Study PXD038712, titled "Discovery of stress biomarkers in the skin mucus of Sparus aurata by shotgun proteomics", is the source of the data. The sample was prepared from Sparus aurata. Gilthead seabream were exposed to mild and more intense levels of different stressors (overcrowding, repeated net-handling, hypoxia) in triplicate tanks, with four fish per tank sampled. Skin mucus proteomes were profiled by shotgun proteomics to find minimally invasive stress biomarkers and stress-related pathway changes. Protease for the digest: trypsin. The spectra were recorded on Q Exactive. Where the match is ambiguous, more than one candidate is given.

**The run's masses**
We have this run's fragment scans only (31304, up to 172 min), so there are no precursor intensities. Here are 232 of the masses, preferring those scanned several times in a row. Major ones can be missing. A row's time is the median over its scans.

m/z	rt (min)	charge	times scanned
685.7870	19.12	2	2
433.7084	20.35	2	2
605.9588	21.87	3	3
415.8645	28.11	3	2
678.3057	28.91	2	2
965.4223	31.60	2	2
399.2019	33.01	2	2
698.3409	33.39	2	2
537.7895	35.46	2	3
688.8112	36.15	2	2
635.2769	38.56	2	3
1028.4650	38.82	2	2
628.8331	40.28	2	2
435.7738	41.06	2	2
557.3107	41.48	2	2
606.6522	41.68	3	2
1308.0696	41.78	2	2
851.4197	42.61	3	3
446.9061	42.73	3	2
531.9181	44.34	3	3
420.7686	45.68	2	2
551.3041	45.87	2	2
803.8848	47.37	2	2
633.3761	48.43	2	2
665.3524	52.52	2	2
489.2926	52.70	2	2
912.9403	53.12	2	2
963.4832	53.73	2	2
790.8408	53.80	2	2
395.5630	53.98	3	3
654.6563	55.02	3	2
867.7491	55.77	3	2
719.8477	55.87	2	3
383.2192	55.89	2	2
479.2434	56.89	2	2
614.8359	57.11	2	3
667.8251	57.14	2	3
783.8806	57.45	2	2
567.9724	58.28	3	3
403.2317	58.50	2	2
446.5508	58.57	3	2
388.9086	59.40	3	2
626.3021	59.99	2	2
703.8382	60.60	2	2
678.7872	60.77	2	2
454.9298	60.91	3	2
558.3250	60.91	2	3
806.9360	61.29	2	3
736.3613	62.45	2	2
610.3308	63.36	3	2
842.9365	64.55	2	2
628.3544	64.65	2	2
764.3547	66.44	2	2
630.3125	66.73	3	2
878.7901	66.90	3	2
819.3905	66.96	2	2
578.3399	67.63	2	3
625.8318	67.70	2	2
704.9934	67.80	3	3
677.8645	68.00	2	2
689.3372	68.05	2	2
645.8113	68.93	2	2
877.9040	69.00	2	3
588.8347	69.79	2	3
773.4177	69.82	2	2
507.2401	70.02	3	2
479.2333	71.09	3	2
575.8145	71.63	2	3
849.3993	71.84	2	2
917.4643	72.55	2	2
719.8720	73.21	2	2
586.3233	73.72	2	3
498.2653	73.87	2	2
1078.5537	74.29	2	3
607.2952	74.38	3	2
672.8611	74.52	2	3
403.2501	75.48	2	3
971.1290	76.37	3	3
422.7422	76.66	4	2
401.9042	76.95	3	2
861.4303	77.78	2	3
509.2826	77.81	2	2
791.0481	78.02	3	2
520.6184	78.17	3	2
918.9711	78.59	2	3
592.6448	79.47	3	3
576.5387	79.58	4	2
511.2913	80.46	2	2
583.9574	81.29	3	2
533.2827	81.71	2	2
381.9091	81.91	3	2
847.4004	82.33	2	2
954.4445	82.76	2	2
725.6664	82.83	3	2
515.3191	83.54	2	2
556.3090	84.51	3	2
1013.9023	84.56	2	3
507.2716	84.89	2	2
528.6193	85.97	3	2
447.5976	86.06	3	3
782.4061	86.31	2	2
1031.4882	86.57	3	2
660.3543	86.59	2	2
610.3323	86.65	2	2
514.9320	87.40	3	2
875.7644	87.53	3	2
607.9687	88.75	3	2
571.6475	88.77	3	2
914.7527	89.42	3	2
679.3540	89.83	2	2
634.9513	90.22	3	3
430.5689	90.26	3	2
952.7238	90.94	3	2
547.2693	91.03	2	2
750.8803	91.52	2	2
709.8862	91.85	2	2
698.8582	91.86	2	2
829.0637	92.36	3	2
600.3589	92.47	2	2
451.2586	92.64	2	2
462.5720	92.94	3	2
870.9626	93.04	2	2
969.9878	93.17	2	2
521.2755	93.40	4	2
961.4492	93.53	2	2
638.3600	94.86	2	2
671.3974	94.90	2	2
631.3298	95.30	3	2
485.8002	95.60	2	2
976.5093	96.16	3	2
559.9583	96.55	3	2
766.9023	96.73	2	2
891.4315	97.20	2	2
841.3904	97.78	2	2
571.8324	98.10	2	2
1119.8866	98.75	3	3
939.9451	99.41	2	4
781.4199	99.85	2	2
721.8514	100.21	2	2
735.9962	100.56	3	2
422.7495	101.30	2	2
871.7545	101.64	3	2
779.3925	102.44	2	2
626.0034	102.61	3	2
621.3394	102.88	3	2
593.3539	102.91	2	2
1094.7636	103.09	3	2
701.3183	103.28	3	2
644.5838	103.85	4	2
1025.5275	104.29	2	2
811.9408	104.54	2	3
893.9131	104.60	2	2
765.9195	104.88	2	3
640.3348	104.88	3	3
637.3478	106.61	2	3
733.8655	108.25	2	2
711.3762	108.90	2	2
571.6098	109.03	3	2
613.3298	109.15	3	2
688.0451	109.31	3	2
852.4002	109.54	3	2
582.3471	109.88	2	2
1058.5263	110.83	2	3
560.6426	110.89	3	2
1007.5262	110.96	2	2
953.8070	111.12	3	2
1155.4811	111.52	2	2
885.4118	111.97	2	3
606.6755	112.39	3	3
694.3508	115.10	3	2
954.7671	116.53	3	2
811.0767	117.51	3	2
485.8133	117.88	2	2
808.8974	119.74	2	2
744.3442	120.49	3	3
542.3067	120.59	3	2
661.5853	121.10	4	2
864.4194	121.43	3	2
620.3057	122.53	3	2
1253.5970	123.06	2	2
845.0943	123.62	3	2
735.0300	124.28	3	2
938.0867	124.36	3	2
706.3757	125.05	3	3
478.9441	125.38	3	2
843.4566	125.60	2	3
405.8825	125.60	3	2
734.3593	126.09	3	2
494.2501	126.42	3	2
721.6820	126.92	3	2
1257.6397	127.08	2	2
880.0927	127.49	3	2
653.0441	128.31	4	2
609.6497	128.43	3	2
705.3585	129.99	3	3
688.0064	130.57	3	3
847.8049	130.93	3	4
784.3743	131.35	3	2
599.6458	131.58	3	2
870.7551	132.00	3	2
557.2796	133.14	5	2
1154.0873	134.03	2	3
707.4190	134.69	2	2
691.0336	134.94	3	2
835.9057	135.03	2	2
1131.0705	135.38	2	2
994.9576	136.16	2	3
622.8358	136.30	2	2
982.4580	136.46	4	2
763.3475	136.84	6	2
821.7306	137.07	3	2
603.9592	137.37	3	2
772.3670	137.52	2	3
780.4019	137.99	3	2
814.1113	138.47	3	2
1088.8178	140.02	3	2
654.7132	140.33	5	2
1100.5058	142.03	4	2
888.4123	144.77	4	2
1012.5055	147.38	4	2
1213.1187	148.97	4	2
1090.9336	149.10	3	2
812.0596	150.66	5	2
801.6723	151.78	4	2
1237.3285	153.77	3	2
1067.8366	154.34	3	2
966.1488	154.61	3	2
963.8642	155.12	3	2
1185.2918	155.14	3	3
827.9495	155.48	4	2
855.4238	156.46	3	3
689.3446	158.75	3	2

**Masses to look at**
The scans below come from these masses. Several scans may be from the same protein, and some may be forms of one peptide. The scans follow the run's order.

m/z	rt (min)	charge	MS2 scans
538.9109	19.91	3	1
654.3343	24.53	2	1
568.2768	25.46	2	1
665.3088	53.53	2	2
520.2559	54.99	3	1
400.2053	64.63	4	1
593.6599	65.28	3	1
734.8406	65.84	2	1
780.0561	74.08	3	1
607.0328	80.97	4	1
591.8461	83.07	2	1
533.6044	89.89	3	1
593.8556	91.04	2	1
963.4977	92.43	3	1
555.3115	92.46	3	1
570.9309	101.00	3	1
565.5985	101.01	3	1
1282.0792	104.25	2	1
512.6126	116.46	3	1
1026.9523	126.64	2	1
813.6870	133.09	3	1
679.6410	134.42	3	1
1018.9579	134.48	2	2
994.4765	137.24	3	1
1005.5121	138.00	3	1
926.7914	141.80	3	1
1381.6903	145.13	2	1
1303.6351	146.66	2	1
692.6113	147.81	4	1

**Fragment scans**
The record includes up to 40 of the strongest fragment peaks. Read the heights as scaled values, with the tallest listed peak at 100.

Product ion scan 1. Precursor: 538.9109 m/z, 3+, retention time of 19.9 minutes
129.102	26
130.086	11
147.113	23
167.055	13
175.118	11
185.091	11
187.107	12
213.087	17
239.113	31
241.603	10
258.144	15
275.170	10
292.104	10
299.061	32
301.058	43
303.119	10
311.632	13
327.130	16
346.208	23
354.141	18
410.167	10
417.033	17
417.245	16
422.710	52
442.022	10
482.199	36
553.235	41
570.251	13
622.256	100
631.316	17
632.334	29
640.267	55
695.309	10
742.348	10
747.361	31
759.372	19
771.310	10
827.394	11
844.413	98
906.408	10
ID: HTDQASMPDNTAAQK
Chance of being right: 99%
Fragment annotation: [(147.113, "y(1)+ +K"), (275.170, "y(2)+ +Q"), (346.208, "y(3)+ +A"), (417.245, "y(4)+ +A"), (632.334, "y(6)+ +NT"), (747.361, "y(7)+ +D"), (844.413, "y(8)+ +P"), (422.710, "y(8)++"), (239.113, "b(2)+ +HT"), (354.141, "b(3)+ +D"), (482.199, "b(4)+ +Q"), (241.603, "b(4)++"), (553.235, "b(5)+ +A"), (640.267, "b(6)+ +S"), (771.310, "b(7)+ +M"), (129.102, "y(1)-H2O+"), (130.086, "y(1)-NH3+"), (258.144, "y(2)-NH3+"), (827.394, "y(8)-NH3+"), (622.256, "b(6)-H2O+"), (311.632, "b(6)-H2O++"), (185.091, "internal-PD-CO"), (213.087, "internal-PD"), (327.130, "internal-PDN"), (570.251, "internal-PDNTAA")]

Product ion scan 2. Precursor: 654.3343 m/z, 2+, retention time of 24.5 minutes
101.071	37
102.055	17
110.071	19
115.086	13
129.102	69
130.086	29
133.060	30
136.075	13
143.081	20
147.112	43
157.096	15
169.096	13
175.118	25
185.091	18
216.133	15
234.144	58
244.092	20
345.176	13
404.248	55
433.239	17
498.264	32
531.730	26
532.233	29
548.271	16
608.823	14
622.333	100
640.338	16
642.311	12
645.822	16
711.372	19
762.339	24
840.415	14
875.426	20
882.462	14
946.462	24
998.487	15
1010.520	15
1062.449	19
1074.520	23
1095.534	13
ID: M(+15.99)SREEILAQSK
Chance of being right: 99%
Fragment annotation: [(147.112, "y(1)+ +K"), (234.144, "y(2)+ +S"), (433.239, "y(4)+ +AQ"), (762.339, "b(6)+"), (875.426, "b(7)+ +L"), (946.462, "b(8)+ +A"), (1074.520, "b(9)+ +Q"), (129.102, "y(1)-H2O+"), (130.086, "y(1)-NH3+"), (216.133, "y(2)-H2O+"), (345.176, "y(3)-NH3+"), (882.462, "b(8)-CH4SO+"), (1010.520, "b(9)-CH4SO+"), (622.333, "prec-CH4SO++"), (645.822, "prec-NH3++"), (101.071, "imm. Q"), (102.055, "imm. E")]

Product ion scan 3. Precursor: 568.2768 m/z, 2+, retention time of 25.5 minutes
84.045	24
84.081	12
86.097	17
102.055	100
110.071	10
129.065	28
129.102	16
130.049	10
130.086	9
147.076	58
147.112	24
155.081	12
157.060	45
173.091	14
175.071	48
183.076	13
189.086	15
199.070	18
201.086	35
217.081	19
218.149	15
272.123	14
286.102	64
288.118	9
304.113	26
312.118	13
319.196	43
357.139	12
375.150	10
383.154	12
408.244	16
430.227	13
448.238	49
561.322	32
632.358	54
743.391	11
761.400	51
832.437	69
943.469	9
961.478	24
ID: SSEAEAIETAK
Chance of being right: 99%
Fragment annotation: [(147.112, "y(1)+ +K"), (218.149, "y(2)+ +A"), (319.196, "y(3)+ +T"), (448.238, "y(4)+ +E"), (561.322, "y(5)+ +I"), (632.358, "y(6)+ +A"), (761.400, "y(7)+ +E"), (832.437, "y(8)+ +A"), (961.478, "y(9)+ +E"), (175.071, "b(2)+ +SS"), (304.113, "b(3)+ +E"), (375.150, "b(4)+ +A"), (129.102, "y(1)-H2O+"), (130.086, "y(1)-NH3+"), (430.227, "y(4)-H2O+"), (743.391, "y(7)-H2O+"), (943.469, "y(9)-H2O+"), (157.060, "b(2)-H2O+"), (286.102, "b(3)-H2O+"), (357.139, "b(4)-H2O+"), (147.076, "a(2)+"), (155.081, "internal-TA-H2O"), (173.091, "internal-TA"), (183.076, "internal-EA-H2O"), (189.086, "internal-SE-CO"), (199.070, "internal-SE-H2O"), (201.086, "internal-EA"), (217.081, "internal-SE"), (272.123, "internal-AEA"), (288.118, "internal-SEA"), (84.045, "imm. E-H2O"), (84.081, "imm. K-NH3"), (86.097, "imm. L/I"), (102.055, "imm. E")]

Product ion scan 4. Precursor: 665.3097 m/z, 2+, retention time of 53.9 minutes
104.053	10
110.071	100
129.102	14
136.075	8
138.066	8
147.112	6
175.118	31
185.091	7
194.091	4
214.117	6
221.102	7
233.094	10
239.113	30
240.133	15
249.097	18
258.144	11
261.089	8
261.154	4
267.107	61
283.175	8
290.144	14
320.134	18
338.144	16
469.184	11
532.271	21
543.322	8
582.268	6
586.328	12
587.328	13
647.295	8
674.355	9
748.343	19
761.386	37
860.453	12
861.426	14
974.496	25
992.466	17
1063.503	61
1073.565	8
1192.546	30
ID: HEAMITDLEDR
Chance of being right: 99%
Fragment annotation: [(175.118, "y(1)+ +R"), (290.144, "y(2)+ +D"), (532.271, "y(4)+ +LE"), (647.295, "y(5)+ +D"), (748.343, "y(6)+ +T"), (861.426, "y(7)+ +I"), (992.466, "y(8)+ +M"), (1063.503, "y(9)+ +A"), (1192.546, "y(10)+ +E"), (267.107, "b(2)+ +HE"), (338.144, "b(3)+ +A"), (469.184, "b(4)+ +M"), (582.268, "b(5)+ +I"), (249.097, "b(2)-H2O+"), (320.134, "b(3)-H2O+"), (239.113, "a(2)+"), (104.053, "imm. M"), (110.071, "imm. H")]

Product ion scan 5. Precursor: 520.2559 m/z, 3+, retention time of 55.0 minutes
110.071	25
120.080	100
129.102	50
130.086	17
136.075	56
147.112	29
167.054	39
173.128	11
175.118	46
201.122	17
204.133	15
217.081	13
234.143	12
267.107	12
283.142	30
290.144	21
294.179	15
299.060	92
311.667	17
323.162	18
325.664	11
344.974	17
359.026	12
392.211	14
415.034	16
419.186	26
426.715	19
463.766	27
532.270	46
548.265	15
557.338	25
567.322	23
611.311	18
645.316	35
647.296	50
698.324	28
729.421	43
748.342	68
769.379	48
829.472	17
Relative to scan 4, this peptide measures about 229.14 Da heavier. Recurring here: scan 4's y(1)+, y(2)+, y(4)+, y(5)+ and y(6)+. Moved by the same mass: that scan's b(4)+ to 698.324 (b(6)+ here).
ID: TKHEAMITDLEDR
Chance of being right: 98%
Fragment annotation: [(175.118, "y(1)+ +R"), (290.144, "y(2)+ +D"), (419.186, "y(3)+ +E"), (532.270, "y(4)+ +L"), (647.296, "y(5)+ +D"), (748.342, "y(6)+ +T"), (698.324, "b(6)+"), (110.071, "imm. H")]

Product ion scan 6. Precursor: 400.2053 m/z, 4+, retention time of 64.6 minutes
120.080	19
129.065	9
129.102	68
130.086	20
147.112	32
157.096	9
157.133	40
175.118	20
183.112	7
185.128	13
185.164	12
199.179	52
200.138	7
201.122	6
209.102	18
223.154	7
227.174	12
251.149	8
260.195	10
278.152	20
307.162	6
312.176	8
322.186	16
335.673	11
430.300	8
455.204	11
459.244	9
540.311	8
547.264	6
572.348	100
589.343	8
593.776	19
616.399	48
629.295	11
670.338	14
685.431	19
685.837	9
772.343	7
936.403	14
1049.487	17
ID: AGVLAHLEEERDMK
Chance of being right: 99%
Fragment annotation: [(147.112, "y(1)+ +K"), (278.152, "y(2)+ +M"), (936.403, "y(7)+"), (1049.487, "y(8)+ +L"), (593.776, "y(9)++ +H"), (629.295, "y(10)++ +A"), (685.837, "y(11)++ +L"), (129.065, "b(2)+ +AG"), (129.102, "y(1)-H2O+"), (130.086, "y(1)-NH3+"), (200.138, "a(3)+"), (322.186, "internal-LAH")]

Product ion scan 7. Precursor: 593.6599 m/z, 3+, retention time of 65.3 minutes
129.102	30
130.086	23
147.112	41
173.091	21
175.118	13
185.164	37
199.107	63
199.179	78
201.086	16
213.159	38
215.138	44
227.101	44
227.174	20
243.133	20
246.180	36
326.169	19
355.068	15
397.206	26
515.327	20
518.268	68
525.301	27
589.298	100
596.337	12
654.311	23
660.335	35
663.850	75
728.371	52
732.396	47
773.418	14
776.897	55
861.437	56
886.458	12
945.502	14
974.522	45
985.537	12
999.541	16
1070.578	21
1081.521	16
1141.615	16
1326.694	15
ID: LIPEGGAAALERPEEVK
Chance of being right: 99%
Fragment annotation: [(147.112, "y(1)+ +K"), (246.180, "y(2)+ +V"), (886.458, "y(7)+"), (999.541, "y(8)+ +L"), (1070.578, "y(9)+ +A"), (1141.615, "y(10)+ +A"), (1326.694, "y(13)+ +GGA"), (663.850, "y(13)++"), (728.371, "y(14)++ +E"), (776.897, "y(15)++ +P"), (518.268, "y(15)+++"), (227.174, "b(2)+ +LI"), (129.102, "y(1)-H2O+"), (130.086, "y(1)-NH3+"), (199.179, "a(2)+"), (397.206, "internal-IPEG")]

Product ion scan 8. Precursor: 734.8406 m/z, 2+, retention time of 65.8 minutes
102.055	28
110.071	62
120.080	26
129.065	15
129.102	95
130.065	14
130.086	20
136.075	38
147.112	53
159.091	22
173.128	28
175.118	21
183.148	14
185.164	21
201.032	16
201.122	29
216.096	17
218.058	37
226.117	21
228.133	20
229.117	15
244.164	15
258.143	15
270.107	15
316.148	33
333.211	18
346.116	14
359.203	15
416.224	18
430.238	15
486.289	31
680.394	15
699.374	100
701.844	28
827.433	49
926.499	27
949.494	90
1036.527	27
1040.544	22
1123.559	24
ID: GC(+57.02)QSSPGDFSISVK
Chance of being right: 99%
Fragment annotation: [(147.112, "y(1)+ +K"), (333.211, "y(3)+ +SV"), (680.394, "y(6)+ +FSI"), (949.494, "y(9)+ +PGD"), (1036.527, "y(10)+ +S"), (1123.559, "y(11)+ +S"), (218.058, "b(2)+ +GC(+57.02)"), (346.116, "b(3)+ +Q"), (129.102, "y(1)-H2O+"), (130.086, "y(1)-NH3+"), (270.107, "internal-PGD"), (120.080, "imm. F")]

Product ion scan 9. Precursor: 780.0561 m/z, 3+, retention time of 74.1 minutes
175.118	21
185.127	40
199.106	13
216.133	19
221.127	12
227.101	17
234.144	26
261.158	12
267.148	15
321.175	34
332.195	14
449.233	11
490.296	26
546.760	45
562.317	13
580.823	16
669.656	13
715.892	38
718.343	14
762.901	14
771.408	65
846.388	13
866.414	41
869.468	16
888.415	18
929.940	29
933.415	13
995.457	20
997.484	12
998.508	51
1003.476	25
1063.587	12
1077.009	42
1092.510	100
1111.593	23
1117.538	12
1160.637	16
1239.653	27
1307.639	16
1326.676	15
ID: AIFFNSHNVSKPESSSDLTTR as its M+1 isotope
Chance of being right: 99%
Fragment annotation: [(175.118, "y(1)+ +R"), (490.296, "y(4)+ +LTT"), (866.414, "y(8)+"), (995.457, "y(9)+ +E"), (1092.510, "y(10)+ +P"), (546.760, "y(10)++"), (1307.639, "y(12)+ +SK"), (929.940, "y(17)++"), (1003.476, "y(18)++ +F"), (1077.009, "y(19)++ +F"), (718.343, "y(19)+++"), (185.127, "b(2)+ +AI"), (332.195, "b(3)+ +F"), (1117.538, "b(10)+"), (199.106, "internal-PE-CO"), (216.133, "internal-SK"), (227.101, "internal-PE"), (261.158, "internal-IF")]

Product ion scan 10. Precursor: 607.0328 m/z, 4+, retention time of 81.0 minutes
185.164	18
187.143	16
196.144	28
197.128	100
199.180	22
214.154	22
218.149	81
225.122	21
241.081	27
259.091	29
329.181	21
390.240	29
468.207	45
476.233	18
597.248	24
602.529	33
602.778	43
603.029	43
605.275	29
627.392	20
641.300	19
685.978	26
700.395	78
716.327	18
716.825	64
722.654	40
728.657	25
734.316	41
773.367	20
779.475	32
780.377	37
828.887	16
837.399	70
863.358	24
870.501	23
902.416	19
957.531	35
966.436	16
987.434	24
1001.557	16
ID: QLEDEHNGLREQLEEEEEAK
Chance of being right: 90%
Fragment annotation: [(218.149, "y(2)+ +AK"), (476.233, "y(4)+ +EE"), (605.275, "y(5)+ +E"), (734.316, "y(6)+ +E"), (863.358, "y(7)+ +E"), (780.377, "y(13)++"), (837.399, "y(14)++ +N"), (728.657, "y(18)+++"), (329.181, "y(3)-H2O+"), (828.887, "y(14)-NH3++"), (225.122, "b(2)-NH3+"), (468.207, "b(4)-H2O+"), (597.248, "b(5)-H2O+"), (716.327, "b(12)-H2O++"), (716.825, "b(12)-NH3++"), (773.367, "b(13)-NH3++"), (966.436, "b(16)-H2O++"), (214.154, "a(2)+"), (602.529, "prec-H2O++++"), (602.778, "prec-NH3++++"), (241.081, "internal-EE-H2O"), (259.091, "internal-EE"), (603.029, "prec-NH3++++ isotope")]

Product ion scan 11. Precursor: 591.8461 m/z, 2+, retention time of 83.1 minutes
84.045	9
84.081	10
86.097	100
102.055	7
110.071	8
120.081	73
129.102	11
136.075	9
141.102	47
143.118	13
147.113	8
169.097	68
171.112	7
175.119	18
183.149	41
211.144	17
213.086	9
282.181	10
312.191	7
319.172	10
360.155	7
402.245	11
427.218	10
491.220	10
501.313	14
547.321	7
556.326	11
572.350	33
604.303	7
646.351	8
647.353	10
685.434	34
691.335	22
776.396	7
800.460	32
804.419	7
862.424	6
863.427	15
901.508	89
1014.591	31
ID: APITDLAVINR
Chance of being right: 99%
Fragment annotation: [(175.119, "y(1)+ +R"), (402.245, "y(3)+ +IN"), (501.313, "y(4)+ +V"), (572.350, "y(5)+ +A"), (685.434, "y(6)+ +L"), (800.460, "y(7)+ +D"), (901.508, "y(8)+ +T"), (1014.591, "y(9)+ +I"), (556.326, "y(10)++ +P"), (169.097, "b(2)+ +AP"), (282.181, "b(3)+ +I"), (547.321, "y(10)-H2O++"), (141.102, "a(2)+"), (143.118, "internal-AV-CO"), (171.112, "internal-AV"), (183.149, "internal-PI-CO"), (211.144, "internal-PI"), (312.191, "internal-PIT"), (427.218, "internal-PITD"), (86.097, "imm. L/I")]

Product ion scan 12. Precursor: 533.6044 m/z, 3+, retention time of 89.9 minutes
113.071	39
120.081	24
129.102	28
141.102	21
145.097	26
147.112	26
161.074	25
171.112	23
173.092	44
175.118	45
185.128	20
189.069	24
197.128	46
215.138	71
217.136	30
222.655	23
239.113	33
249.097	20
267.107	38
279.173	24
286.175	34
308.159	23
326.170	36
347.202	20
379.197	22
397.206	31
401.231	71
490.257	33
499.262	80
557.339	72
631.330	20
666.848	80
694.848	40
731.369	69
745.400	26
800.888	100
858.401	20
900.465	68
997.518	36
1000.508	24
ID: HEAMITDLEDRLR
Chance of being right: 99%
Fragment annotation: [(175.118, "y(1)+ +R"), (222.655, "y(3)++ +RL"), (401.231, "y(6)++ +LED"), (631.330, "y(10)++"), (666.848, "y(11)++ +A"), (731.369, "y(12)++ +E"), (267.107, "b(2)+ +HE"), (1000.508, "y(8)-NH3+"), (249.097, "b(2)-H2O+"), (239.113, "a(2)+")]

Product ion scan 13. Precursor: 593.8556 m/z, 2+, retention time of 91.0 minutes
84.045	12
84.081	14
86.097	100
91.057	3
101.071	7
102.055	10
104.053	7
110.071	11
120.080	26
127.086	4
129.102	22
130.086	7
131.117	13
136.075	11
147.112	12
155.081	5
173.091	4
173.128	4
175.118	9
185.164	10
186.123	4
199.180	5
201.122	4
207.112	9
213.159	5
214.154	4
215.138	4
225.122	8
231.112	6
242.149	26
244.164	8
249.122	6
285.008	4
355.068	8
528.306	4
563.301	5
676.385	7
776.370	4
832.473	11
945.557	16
ID: IQLGVLSTVEK
Chance of being right: 99%
Fragment annotation: [(147.112, "y(1)+ +K"), (563.301, "y(5)+"), (676.385, "y(6)+ +L"), (832.473, "y(8)+ +GV"), (945.557, "y(9)+ +L"), (242.149, "b(2)+ +IQ"), (129.102, "y(1)-H2O+"), (130.086, "y(1)-NH3+"), (528.306, "y(10)-H2O++"), (225.122, "b(2)-NH3+"), (214.154, "a(2)+"), (173.128, "internal-LS-CO"), (185.164, "internal-VL-CO"), (201.122, "internal-LS"), (213.159, "internal-VL"), (84.045, "imm. E-H2O"), (84.081, "imm. K-NH3"), (86.097, "imm. L/I"), (101.071, "imm. Q"), (102.055, "imm. E")]

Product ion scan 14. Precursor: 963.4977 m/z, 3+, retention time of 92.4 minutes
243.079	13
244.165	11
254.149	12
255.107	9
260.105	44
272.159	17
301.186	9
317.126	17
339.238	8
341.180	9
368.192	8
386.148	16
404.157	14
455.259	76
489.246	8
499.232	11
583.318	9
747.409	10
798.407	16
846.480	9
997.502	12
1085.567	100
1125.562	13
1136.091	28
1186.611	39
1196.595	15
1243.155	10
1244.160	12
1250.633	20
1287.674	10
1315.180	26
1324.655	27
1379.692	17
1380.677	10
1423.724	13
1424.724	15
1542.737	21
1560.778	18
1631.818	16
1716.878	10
ID: MQGSITTPGSLALAHVQAQAQSQQPGGPK
Chance of being right: 99%
Fragment annotation: [(244.165, "y(2)+ +PK"), (301.186, "y(3)+ +G"), (455.259, "y(5)+ +PG"), (583.318, "y(6)+ +Q"), (798.407, "y(8)+ +SQ"), (997.502, "y(10)+ +AQ"), (1125.562, "y(11)+ +Q"), (1196.595, "y(12)+ +A"), (1324.655, "y(13)+ +Q"), (1423.724, "y(14)+ +V"), (1560.778, "y(15)+ +H"), (1631.818, "y(16)+ +A"), (1085.567, "y(22)++"), (1136.091, "y(23)++ +T"), (1186.611, "y(24)++ +T"), (1243.155, "y(25)++ +I"), (1315.180, "y(27)++ +GS"), (260.105, "b(2)+ +MQ"), (317.126, "b(3)+ +G"), (404.157, "b(4)+ +S"), (341.180, "y(4)-NH3+"), (243.079, "b(2)-NH3+"), (386.148, "b(4)-H2O+"), (499.232, "b(5)-H2O+"), (254.149, "internal-SLA-H2O"), (272.159, "internal-SLA"), (1424.724, "y(14)+ isotope")]

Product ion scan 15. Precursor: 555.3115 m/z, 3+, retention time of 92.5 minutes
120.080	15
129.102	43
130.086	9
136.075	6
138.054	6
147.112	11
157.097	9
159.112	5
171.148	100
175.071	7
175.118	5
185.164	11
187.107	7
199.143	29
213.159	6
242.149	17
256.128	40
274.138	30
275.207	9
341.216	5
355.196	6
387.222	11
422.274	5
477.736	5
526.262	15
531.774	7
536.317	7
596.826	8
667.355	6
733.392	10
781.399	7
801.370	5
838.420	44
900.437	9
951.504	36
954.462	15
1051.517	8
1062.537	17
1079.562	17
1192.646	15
ID: VVSSVLQLGNMNFKK
Chance of being right: 99%
Fragment annotation: [(147.112, "y(1)+ +K"), (275.207, "y(2)+ +K"), (422.274, "y(3)+ +F"), (536.317, "y(4)+ +N"), (667.355, "y(5)+ +M"), (781.399, "y(6)+ +N"), (838.420, "y(7)+ +G"), (951.504, "y(8)+ +L"), (1079.562, "y(9)+ +Q"), (1192.646, "y(10)+ +L"), (596.826, "y(10)++"), (733.392, "y(13)++ +SSV"), (199.143, "b(2)+ +VV"), (129.102, "y(1)-H2O+"), (130.086, "y(1)-NH3+"), (1062.537, "y(9)-NH3+"), (531.774, "y(9)-NH3++"), (355.196, "b(4)-H2O+"), (171.148, "a(2)+"), (159.112, "internal-VS-CO"), (175.071, "internal-SS"), (185.164, "internal-VL-CO"), (187.107, "internal-VS"), (213.159, "internal-VL"), (242.149, "internal-LQ"), (256.128, "internal-VSS-H2O"), (274.138, "internal-VSS"), (341.216, "internal-VLQ"), (387.222, "internal-SSVL"), (120.080, "imm. F")]

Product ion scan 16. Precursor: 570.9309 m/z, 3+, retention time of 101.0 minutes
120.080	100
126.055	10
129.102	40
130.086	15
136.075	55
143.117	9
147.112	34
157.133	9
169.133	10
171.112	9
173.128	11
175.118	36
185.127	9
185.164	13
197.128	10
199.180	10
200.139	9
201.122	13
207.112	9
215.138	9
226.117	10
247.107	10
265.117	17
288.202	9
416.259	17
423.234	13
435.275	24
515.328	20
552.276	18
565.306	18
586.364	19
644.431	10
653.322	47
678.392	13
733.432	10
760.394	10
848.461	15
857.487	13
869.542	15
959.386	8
ID: VC(+57.02)HLMGM(+15.99)NVTEFTR
Chance of being right: 45%
Competing matches: VC(+57.02)HLM(+15.99)GMNVTEFTR (confidence 45%)
Fragment annotation for the leading candidate: [(175.118, "y(1)+ +R"), (423.234, "y(3)+ +FT"), (552.276, "y(4)+ +E"), (653.322, "y(5)+ +T"), (959.386, "b(8)+"), (120.080, "imm. F")]

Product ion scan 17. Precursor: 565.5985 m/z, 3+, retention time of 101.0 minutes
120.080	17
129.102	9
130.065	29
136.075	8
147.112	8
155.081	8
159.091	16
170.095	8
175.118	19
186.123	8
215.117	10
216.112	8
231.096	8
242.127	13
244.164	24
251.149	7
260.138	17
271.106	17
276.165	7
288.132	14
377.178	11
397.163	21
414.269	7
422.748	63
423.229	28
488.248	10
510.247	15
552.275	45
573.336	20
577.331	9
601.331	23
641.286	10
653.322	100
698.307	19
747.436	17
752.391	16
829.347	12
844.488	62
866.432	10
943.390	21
ID: VC(+57.02)HLMGMNVTEFTR
Chance of being right: 99%
Fragment annotation: [(175.118, "y(1)+ +R"), (276.165, "y(2)+ +T"), (423.229, "y(3)+ +F"), (552.275, "y(4)+ +E"), (653.322, "y(5)+ +T"), (752.391, "y(6)+ +V"), (866.432, "y(7)+ +N"), (397.163, "b(3)+ +VC(+57.02)H"), (510.247, "b(4)+ +L"), (641.286, "b(5)+ +M"), (698.307, "b(6)+ +G"), (829.347, "b(7)+ +M"), (943.390, "b(8)+ +N"), (231.096, "internal-TE"), (251.149, "internal-HL"), (120.080, "imm. F")]
Probable co-eluting peptide: WTPGLYGLPK/2 at m/z 566.31, with y(1)+ 147.112, y(2)+ 244.164, b(2)+ 288.132, y(4)+ 414.269, y(5)+ 577.331, y(7)+ 747.436, y(8)+ 844.488

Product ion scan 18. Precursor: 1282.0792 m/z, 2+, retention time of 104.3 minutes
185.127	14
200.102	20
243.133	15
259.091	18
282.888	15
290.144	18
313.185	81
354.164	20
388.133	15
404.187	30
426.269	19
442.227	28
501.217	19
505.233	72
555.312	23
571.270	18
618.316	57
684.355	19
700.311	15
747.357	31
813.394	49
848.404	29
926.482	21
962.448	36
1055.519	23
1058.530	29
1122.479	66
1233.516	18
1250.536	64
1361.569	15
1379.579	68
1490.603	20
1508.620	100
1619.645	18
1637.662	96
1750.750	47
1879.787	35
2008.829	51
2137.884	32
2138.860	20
ID: IAQLEEELEEEQC(+57.02)NTELTNDR
Chance of being right: 99%
Fragment annotation: [(290.144, "y(2)+ +DR"), (404.187, "y(3)+ +N"), (505.233, "y(4)+ +T"), (618.316, "y(5)+ +L"), (747.357, "y(6)+ +E"), (848.404, "y(7)+ +T"), (962.448, "y(8)+ +N"), (1122.479, "y(9)+ +C(+57.02)"), (1250.536, "y(10)+ +Q"), (1379.579, "y(11)+ +E"), (1508.620, "y(12)+ +E"), (1637.662, "y(13)+ +E"), (1750.750, "y(14)+ +L"), (1879.787, "y(15)+ +E"), (2008.829, "y(16)+ +E"), (2137.884, "y(17)+ +E"), (185.127, "b(2)+ +IA"), (313.185, "b(3)+ +Q"), (426.269, "b(4)+ +L"), (555.312, "b(5)+ +E"), (684.355, "b(6)+ +E"), (813.394, "b(7)+ +E"), (926.482, "b(8)+ +L"), (1055.519, "b(9)+ +E"), (1233.516, "y(10)-NH3+"), (1361.569, "y(11)-H2O+"), (1490.603, "y(12)-H2O+"), (1619.645, "y(13)-H2O+"), (200.102, "internal-AQ"), (243.133, "internal-LE"), (259.091, "internal-EE"), (388.133, "internal-EEE"), (442.227, "internal-AQLE"), (501.217, "internal-LEEE")]

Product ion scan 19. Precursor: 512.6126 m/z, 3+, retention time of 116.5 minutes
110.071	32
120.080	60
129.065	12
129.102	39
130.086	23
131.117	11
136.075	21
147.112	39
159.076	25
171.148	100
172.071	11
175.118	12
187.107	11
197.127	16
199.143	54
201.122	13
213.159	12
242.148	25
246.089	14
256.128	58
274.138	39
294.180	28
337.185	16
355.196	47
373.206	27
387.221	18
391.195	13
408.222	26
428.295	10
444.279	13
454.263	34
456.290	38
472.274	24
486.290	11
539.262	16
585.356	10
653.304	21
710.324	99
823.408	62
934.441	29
Compared with scan 15, this peptide measures about 128.10 Da lighter. Shared peaks include scan 15's b(2)+ and y(1)+. Moved by the same mass: that scan's y(3)+ to 294.180 (y(2)+ here), y(4)+ to 408.222 (y(3)+ here), y(5)+ to 539.262 (y(4)+ here), y(6)+ to 653.304 (y(5)+ here), y(7)+ to 710.324 (y(6)+ here).
ID: VVSSVLQLGNMNFK
Chance of being right: 99%
Fragment annotation: [(147.112, "y(1)+ +K"), (294.180, "y(2)+ +F"), (408.222, "y(3)+ +N"), (539.262, "y(4)+ +M"), (653.304, "y(5)+ +N"), (710.324, "y(6)+ +G"), (823.408, "y(7)+ +L"), (199.143, "b(2)+ +VV"), (373.206, "b(4)+ +SS"), (472.274, "b(5)+ +V"), (585.356, "b(6)+ +L"), (129.102, "y(1)-H2O+"), (130.086, "y(1)-NH3+"), (391.195, "y(3)-NH3+"), (934.441, "y(8)-NH3+"), (355.196, "b(4)-H2O+"), (454.263, "b(5)-H2O+"), (171.148, "a(2)+"), (444.279, "a(5)+"), (172.071, "internal-GN"), (187.107, "internal-VS"), (213.159, "internal-VL"), (242.148, "internal-LQ"), (246.089, "internal-NM"), (256.128, "internal-VSS-H2O"), (274.138, "internal-VSS"), (387.221, "internal-SSVL"), (120.080, "imm. F")]

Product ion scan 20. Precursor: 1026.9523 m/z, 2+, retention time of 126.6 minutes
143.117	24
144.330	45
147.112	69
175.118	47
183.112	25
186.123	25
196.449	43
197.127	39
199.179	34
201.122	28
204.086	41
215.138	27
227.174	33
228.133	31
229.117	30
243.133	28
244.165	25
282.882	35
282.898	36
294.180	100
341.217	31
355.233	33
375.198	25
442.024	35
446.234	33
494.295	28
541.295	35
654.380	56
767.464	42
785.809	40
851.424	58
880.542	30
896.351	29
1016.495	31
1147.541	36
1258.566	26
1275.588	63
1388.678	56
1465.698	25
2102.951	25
ID: AMEADM(+15.99)LQMQEELAAAER
Chance of being right: 70%
Competing matches: AM(+15.99)EADMLQMQEELAAAER (confidence 20%)
Fragment annotation for the leading candidate: [(175.118, "y(1)+ +R"), (375.198, "y(3)+ +AE"), (446.234, "y(4)+ +A"), (1016.495, "y(9)+"), (1147.541, "y(10)+ +M"), (1275.588, "y(11)+ +Q"), (1388.678, "y(12)+ +L"), (1258.566, "y(11)-NH3+")]

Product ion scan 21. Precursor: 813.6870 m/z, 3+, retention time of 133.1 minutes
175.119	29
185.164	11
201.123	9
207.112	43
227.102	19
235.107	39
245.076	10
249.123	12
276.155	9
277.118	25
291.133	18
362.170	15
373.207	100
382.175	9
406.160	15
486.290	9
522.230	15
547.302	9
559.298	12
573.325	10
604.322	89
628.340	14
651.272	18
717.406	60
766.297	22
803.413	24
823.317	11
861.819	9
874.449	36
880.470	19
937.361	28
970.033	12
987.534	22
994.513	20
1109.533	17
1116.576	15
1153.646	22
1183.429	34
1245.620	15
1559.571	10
ID: RYSDEN(+0.98)GNMDFDNYIGC(+57.02)LVR
Chance of being right: 99%
Fragment annotation: [(175.119, "y(1)+ +R"), (547.302, "y(4)+ +C(+57.02)LV"), (604.322, "y(5)+ +G"), (717.406, "y(6)+ +I"), (880.470, "y(7)+ +Y"), (994.513, "y(8)+ +N"), (1109.533, "y(9)+ +D"), (522.230, "b(4)+"), (651.272, "b(5)+ +E"), (766.297, "b(6)+ +N(+0.98)"), (823.317, "b(7)+ +G"), (937.361, "b(8)+ +N"), (1183.429, "b(10)+ +MD"), (1559.571, "b(13)+ +FDN"), (861.819, "b(14)++ +Y"), (245.076, "internal-DE")]

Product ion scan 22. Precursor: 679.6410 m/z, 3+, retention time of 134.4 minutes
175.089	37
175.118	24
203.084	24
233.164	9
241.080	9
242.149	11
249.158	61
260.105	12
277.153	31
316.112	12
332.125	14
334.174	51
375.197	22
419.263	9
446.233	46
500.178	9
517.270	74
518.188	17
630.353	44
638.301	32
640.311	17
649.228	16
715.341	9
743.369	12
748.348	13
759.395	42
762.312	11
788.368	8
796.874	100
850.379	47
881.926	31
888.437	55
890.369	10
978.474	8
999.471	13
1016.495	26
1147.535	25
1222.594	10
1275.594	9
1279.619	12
ID: AMEADMLQMQEELAAAER
Chance of being right: 99%
Fragment annotation: [(175.118, "y(1)+ +R"), (375.197, "y(3)+ +AE"), (446.233, "y(4)+ +A"), (517.270, "y(5)+ +A"), (630.353, "y(6)+ +L"), (759.395, "y(7)+ +E"), (888.437, "y(8)+ +E"), (1016.495, "y(9)+ +Q"), (1147.535, "y(10)+ +M"), (1275.594, "y(11)+ +Q"), (638.301, "y(11)++"), (203.084, "b(2)+ +AM"), (332.125, "b(3)+ +E"), (518.188, "b(5)+ +AD"), (649.228, "b(6)+ +M"), (762.312, "b(7)+ +L"), (890.369, "b(8)+ +Q"), (999.471, "y(9)-NH3+"), (500.178, "b(5)-H2O+"), (175.089, "a(2)+"), (242.149, "internal-LQ"), (260.105, "internal-QM"), (316.112, "internal-EAD")]
Probable co-eluting peptide: YLGLPSEGPFKPDHYRY/3 at m/z 680.34, with b(2)+ 277.153, b(3)+ 334.174, y(6)+ 850.379, y(7)+ 978.474, y(9)+ 1222.594, y(10)+ 1279.619

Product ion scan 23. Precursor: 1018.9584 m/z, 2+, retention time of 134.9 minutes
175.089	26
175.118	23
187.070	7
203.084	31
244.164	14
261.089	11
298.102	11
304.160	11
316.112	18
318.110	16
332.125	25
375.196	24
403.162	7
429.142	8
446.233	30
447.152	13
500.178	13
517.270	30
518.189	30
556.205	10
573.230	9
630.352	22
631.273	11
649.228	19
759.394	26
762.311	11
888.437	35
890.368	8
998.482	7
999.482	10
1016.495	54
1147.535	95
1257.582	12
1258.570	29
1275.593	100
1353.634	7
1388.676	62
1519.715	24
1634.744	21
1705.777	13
Same neutral mass as scan 22, at another charge and at about the same time. Recurring here: scan 22's y(4)+, y(5)+, y(6)+, y(7)+, y(8)+, y(9)+, y(10)+ and y(11)+.
ID: AMEADMLQMQEELAAAER
Chance of being right: 99%
Fragment annotation: [(175.118, "y(1)+ +R"), (304.160, "y(2)+ +E"), (375.196, "y(3)+ +A"), (446.233, "y(4)+ +A"), (517.270, "y(5)+ +A"), (630.352, "y(6)+ +L"), (759.394, "y(7)+ +E"), (888.437, "y(8)+ +E"), (1016.495, "y(9)+ +Q"), (1147.535, "y(10)+ +M"), (1275.593, "y(11)+ +Q"), (1388.676, "y(12)+ +L"), (1519.715, "y(13)+ +M"), (1634.744, "y(14)+ +D"), (1705.777, "y(15)+ +A"), (203.084, "b(2)+ +AM"), (332.125, "b(3)+ +E"), (403.162, "b(4)+ +A"), (518.189, "b(5)+ +D"), (649.228, "b(6)+ +M"), (762.311, "b(7)+ +L"), (890.368, "b(8)+ +Q"), (998.482, "y(9)-H2O+"), (1257.582, "y(11)-H2O+"), (1258.570, "y(11)-NH3+"), (500.178, "b(5)-H2O+"), (175.089, "a(2)+"), (187.070, "internal-AD"), (261.089, "internal-ME"), (298.102, "internal-EAD-H2O"), (316.112, "internal-EAD"), (318.110, "internal-ADM"), (447.152, "internal-MEAD")]

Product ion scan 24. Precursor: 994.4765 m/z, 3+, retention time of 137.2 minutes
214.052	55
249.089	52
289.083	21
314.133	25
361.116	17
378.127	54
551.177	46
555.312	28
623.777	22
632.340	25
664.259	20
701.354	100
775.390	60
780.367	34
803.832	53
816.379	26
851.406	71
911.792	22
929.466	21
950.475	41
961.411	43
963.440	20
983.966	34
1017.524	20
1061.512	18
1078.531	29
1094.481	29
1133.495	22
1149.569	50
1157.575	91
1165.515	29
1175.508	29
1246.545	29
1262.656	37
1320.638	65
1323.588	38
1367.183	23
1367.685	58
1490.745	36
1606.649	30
ID: ILGRSDDDSSEAMNDILAQVATNTETSK
Chance of being right: 90%
Fragment annotation: [(780.367, "y(7)+"), (851.406, "y(8)+ +A"), (950.475, "y(9)+ +V"), (1078.531, "y(10)+ +Q"), (1149.569, "y(11)+ +A"), (1262.656, "y(12)+ +L"), (1175.508, "b(11)+"), (1246.545, "b(12)+ +A"), (623.777, "b(12)++"), (1606.649, "b(15)+ +MND"), (803.832, "b(15)++"), (1061.512, "y(10)-NH3+"), (361.116, "internal-MND")]

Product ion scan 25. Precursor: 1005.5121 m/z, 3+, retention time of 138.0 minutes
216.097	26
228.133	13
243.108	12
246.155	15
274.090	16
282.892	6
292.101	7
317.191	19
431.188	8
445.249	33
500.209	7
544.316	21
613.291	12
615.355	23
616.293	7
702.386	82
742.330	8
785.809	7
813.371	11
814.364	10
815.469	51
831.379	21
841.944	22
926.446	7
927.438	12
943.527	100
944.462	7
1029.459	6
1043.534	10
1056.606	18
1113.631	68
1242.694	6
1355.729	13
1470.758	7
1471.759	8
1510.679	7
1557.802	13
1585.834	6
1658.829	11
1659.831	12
ID: SQNTSLEAIVQNATSDNQGIQLSAVQAAR
Chance of being right: 99%
Fragment annotation: [(246.155, "y(2)+ +AR"), (317.191, "y(3)+ +A"), (445.249, "y(4)+ +Q"), (544.316, "y(5)+ +V"), (615.355, "y(6)+ +A"), (702.386, "y(7)+ +S"), (815.469, "y(8)+ +L"), (943.527, "y(9)+ +Q"), (1056.606, "y(10)+ +I"), (1113.631, "y(11)+ +G"), (1355.729, "y(13)+ +NQ"), (1470.758, "y(14)+ +D"), (1557.802, "y(15)+ +S"), (1658.829, "y(16)+ +T"), (216.097, "b(2)+ +SQ"), (431.188, "b(4)+ +NT"), (831.379, "b(8)+"), (944.462, "b(9)+ +I"), (1043.534, "b(10)+ +V"), (500.209, "b(5)-H2O+"), (613.291, "b(6)-H2O+"), (742.330, "b(7)-H2O+"), (813.371, "b(8)-H2O+"), (926.446, "b(9)-H2O+"), (927.438, "b(9)-NH3+"), (228.133, "internal-VQ"), (243.108, "internal-QN"), (1471.759, "y(14)+ isotope"), (1659.831, "y(16)+ isotope")]

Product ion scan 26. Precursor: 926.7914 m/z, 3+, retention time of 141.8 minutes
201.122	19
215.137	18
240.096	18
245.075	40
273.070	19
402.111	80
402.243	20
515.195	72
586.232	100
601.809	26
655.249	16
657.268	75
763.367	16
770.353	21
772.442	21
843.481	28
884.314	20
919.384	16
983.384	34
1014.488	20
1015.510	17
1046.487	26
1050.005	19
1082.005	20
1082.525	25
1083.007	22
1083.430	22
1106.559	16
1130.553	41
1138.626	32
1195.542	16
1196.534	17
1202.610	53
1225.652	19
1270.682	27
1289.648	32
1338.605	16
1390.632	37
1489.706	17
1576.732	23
ID: RVFQQLAGDDMEVSPSELM(+15.99)NILNR
Chance of being right: 90%
Fragment annotation: [(402.243, "y(3)+ +LNR"), (1202.610, "y(10)+"), (601.809, "y(10)++"), (1289.648, "y(11)+ +S"), (772.442, "b(6)+"), (843.481, "b(7)+ +A"), (1130.553, "b(10)+ +GDD"), (1390.632, "b(12)+ +ME"), (1489.706, "b(13)+ +V"), (1576.732, "b(14)+ +S"), (1225.652, "y(11)-CH4SO+")]

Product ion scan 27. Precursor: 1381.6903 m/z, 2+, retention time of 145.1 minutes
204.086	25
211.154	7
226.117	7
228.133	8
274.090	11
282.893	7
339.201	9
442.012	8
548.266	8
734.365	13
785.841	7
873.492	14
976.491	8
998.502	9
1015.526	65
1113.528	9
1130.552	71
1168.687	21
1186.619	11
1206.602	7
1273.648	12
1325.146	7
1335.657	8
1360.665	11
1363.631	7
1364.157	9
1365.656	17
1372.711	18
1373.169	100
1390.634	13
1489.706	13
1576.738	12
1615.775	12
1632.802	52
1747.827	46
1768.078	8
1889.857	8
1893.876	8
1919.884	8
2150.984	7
Against scan 26, the neutral mass is about 15.99 Da lighter. Recurring here: scan 26's b(10)+, b(12)+, b(13)+ and b(14)+. Shifted by that mass: that scan's y(10)+ to 1186.619, y(11)+ to 1273.648.
ID: RVFQQLAGDDMEVSPSELMNILNR
Chance of being right: 90%
Fragment annotation: [(873.492, "y(7)+"), (1186.619, "y(10)+ +PSE"), (1273.648, "y(11)+ +S"), (1372.711, "y(12)+ +V"), (1632.802, "y(14)+ +ME"), (1747.827, "y(15)+ +D"), (1919.884, "y(17)+ +GD"), (1015.526, "b(9)+"), (1130.552, "b(10)+ +D"), (1390.634, "b(12)+ +ME"), (1489.706, "b(13)+ +V"), (1576.738, "b(14)+ +S"), (1889.857, "b(17)+ +PSE"), (1615.775, "y(14)-NH3+"), (998.502, "b(9)-NH3+"), (1113.528, "b(10)-NH3+"), (1373.169, "prec-NH3++"), (228.133, "internal-NI")]

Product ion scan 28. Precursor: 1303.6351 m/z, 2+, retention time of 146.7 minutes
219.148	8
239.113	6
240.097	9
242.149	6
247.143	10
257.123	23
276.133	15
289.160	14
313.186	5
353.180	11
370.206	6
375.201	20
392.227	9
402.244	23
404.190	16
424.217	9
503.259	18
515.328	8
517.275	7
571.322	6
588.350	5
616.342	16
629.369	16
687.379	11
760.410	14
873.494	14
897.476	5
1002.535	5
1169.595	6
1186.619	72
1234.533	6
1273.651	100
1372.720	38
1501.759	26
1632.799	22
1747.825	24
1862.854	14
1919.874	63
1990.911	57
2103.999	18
Compared with scan 27, the neutral mass is about 156.11 Da lighter. Shared peaks include scan 27's y(7)+, y(10)+, y(11)+, y(12)+, y(14)+, y(15)+ and y(17)+. Moved by the same mass: scan 27's b(12)+ to 1234.533 (b(11)+ here).
ID: VFQQLAGDDMEVSPSELMNILNR
Chance of being right: 99%
Fragment annotation: [(289.160, "y(2)+ +NR"), (402.244, "y(3)+ +L"), (515.328, "y(4)+ +I"), (629.369, "y(5)+ +N"), (760.410, "y(6)+ +M"), (873.494, "y(7)+ +L"), (1002.535, "y(8)+ +E"), (1186.619, "y(10)+ +PS"), (1273.651, "y(11)+ +S"), (1372.720, "y(12)+ +V"), (1501.759, "y(13)+ +E"), (1632.799, "y(14)+ +M"), (1747.825, "y(15)+ +D"), (1862.854, "y(16)+ +D"), (1919.874, "y(17)+ +G"), (1990.911, "y(18)+ +A"), (2103.999, "y(19)+ +L"), (247.143, "b(2)+ +VF"), (375.201, "b(3)+ +Q"), (503.259, "b(4)+ +Q"), (616.342, "b(5)+ +L"), (687.379, "b(6)+ +A"), (1234.533, "b(11)+"), (1169.595, "y(10)-NH3+"), (219.148, "a(2)+"), (588.350, "a(5)+"), (242.149, "internal-QL"), (257.123, "internal-QQ"), (276.133, "internal-FQ"), (313.186, "internal-QLA"), (370.206, "internal-QQL"), (404.190, "internal-FQQ"), (517.275, "internal-FQQL")]

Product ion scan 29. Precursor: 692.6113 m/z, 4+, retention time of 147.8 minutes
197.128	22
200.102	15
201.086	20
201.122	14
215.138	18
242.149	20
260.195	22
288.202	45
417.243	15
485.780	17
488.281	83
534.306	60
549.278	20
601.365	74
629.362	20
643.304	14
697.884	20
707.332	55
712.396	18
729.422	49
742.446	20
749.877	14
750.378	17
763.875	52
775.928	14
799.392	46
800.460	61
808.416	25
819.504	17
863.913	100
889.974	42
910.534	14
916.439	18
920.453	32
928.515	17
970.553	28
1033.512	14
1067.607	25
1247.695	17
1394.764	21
ID: KLEGDFTEIHDQIAELQAQIAELR
Chance of being right: 99%
Fragment annotation: [(288.202, "y(2)+ +LR"), (417.243, "y(3)+ +E"), (488.281, "y(4)+ +A"), (601.365, "y(5)+ +I"), (729.422, "y(6)+ +Q"), (800.460, "y(7)+ +A"), (928.515, "y(8)+ +Q"), (1033.512, "b(9)+"), (643.304, "b(11)++ +HD"), (707.332, "b(12)++ +Q"), (763.875, "b(13)++ +I"), (799.392, "b(14)++ +A"), (863.913, "b(15)++ +E"), (920.453, "b(16)++ +L"), (712.396, "y(6)-NH3+"), (200.102, "internal-QA"), (201.086, "internal-AE"), (242.149, "internal-QI")]

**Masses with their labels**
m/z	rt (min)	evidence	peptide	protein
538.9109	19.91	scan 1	HTDQASMPDNTAAQK	MYH9
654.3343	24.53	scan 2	M(+15.99)SREEILAQSK	MYH9
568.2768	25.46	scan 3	SSEAEAIETAK	UBE2N
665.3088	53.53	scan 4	HEAMITDLEDR	MYH9
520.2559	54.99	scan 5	TKHEAMITDLEDR	MYH9
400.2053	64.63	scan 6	AGVLAHLEEERDMK	MYH9
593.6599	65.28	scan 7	LIPEGGAAALERPEEVK	OGDH
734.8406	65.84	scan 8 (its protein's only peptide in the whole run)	GC(+57.02)QSSPGDFSISVK	grap2a (rests on one peptide)
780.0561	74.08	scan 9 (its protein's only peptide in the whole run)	AIFFNSHNVSKPESSSDLTTR as its M+1 isotope	ITPK1 (rests on one peptide)
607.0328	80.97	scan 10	QLEDEHNGLREQLEEEEEAK	MYH9
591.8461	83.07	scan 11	APITDLAVINR	DENND4C
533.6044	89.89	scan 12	HEAMITDLEDRLR	MYH9
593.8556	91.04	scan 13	IQLGVLSTVEK	DENND4C
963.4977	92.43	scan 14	MQGSITTPGSLALAHVQAQAQSQQPGGPK	a variant or close relative of CNOT1
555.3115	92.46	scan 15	VVSSVLQLGNMNFKK	MYH9
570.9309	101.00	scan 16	VC(+57.02)HLMGM(+15.99)NVTEFTR (site uncertain)	MYH9
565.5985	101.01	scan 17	VC(+57.02)HLMGMNVTEFTR	MYH9
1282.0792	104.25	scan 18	IAQLEEELEEEQC(+57.02)NTELTNDR	MYH9
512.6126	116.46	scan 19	VVSSVLQLGNMNFK	MYH9
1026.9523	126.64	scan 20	AMEADM(+15.99)LQMQEELAAAER (site uncertain)	MYH9
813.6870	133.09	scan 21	RYSDEN(+0.98)GNMDFDNYIGC(+57.02)LVR	capns1a
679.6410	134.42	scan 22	AMEADMLQMQEELAAAER	MYH9
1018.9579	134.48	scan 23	AMEADMLQMQEELAAAER	MYH9
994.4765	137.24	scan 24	ILGRSDDDSSEAMNDILAQVATNTETSK	AP1G1
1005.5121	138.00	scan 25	SQNTSLEAIVQNATSDNQGIQLSAVQAAR	KPNA4
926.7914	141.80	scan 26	RVFQQLAGDDMEVSPSELM(+15.99)NILNR	capns1a
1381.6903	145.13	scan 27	RVFQQLAGDDMEVSPSELMNILNR	capns1a
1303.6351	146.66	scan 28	VFQQLAGDDMEVSPSELMNILNR	capns1a
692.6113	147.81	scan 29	KLEGDFTEIHDQIAELQAQIAELR	a variant or close relative of MYH9

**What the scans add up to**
- Scans 1, 2, 4, 5, 6, 10, 12, 15, 16, 17, 18, 19, 20, 22, 23 and 29: 13 peptides of Myosin-9 (MYH9, A0A671YF98) or of its close relatives.
- Scans 11 and 13: 2 peptides of DENN domain containing 4C (DENND4C, A0A671YX40). These scans cover residues 39-49 and 287-297 of its 1925 residues.
- Scans 21, 26, 27 and 28: 3 peptides of Calpain small 1a (capns1a, U5YQT2). These scans cover residues 51-74 and 164-183 of its 216 residues.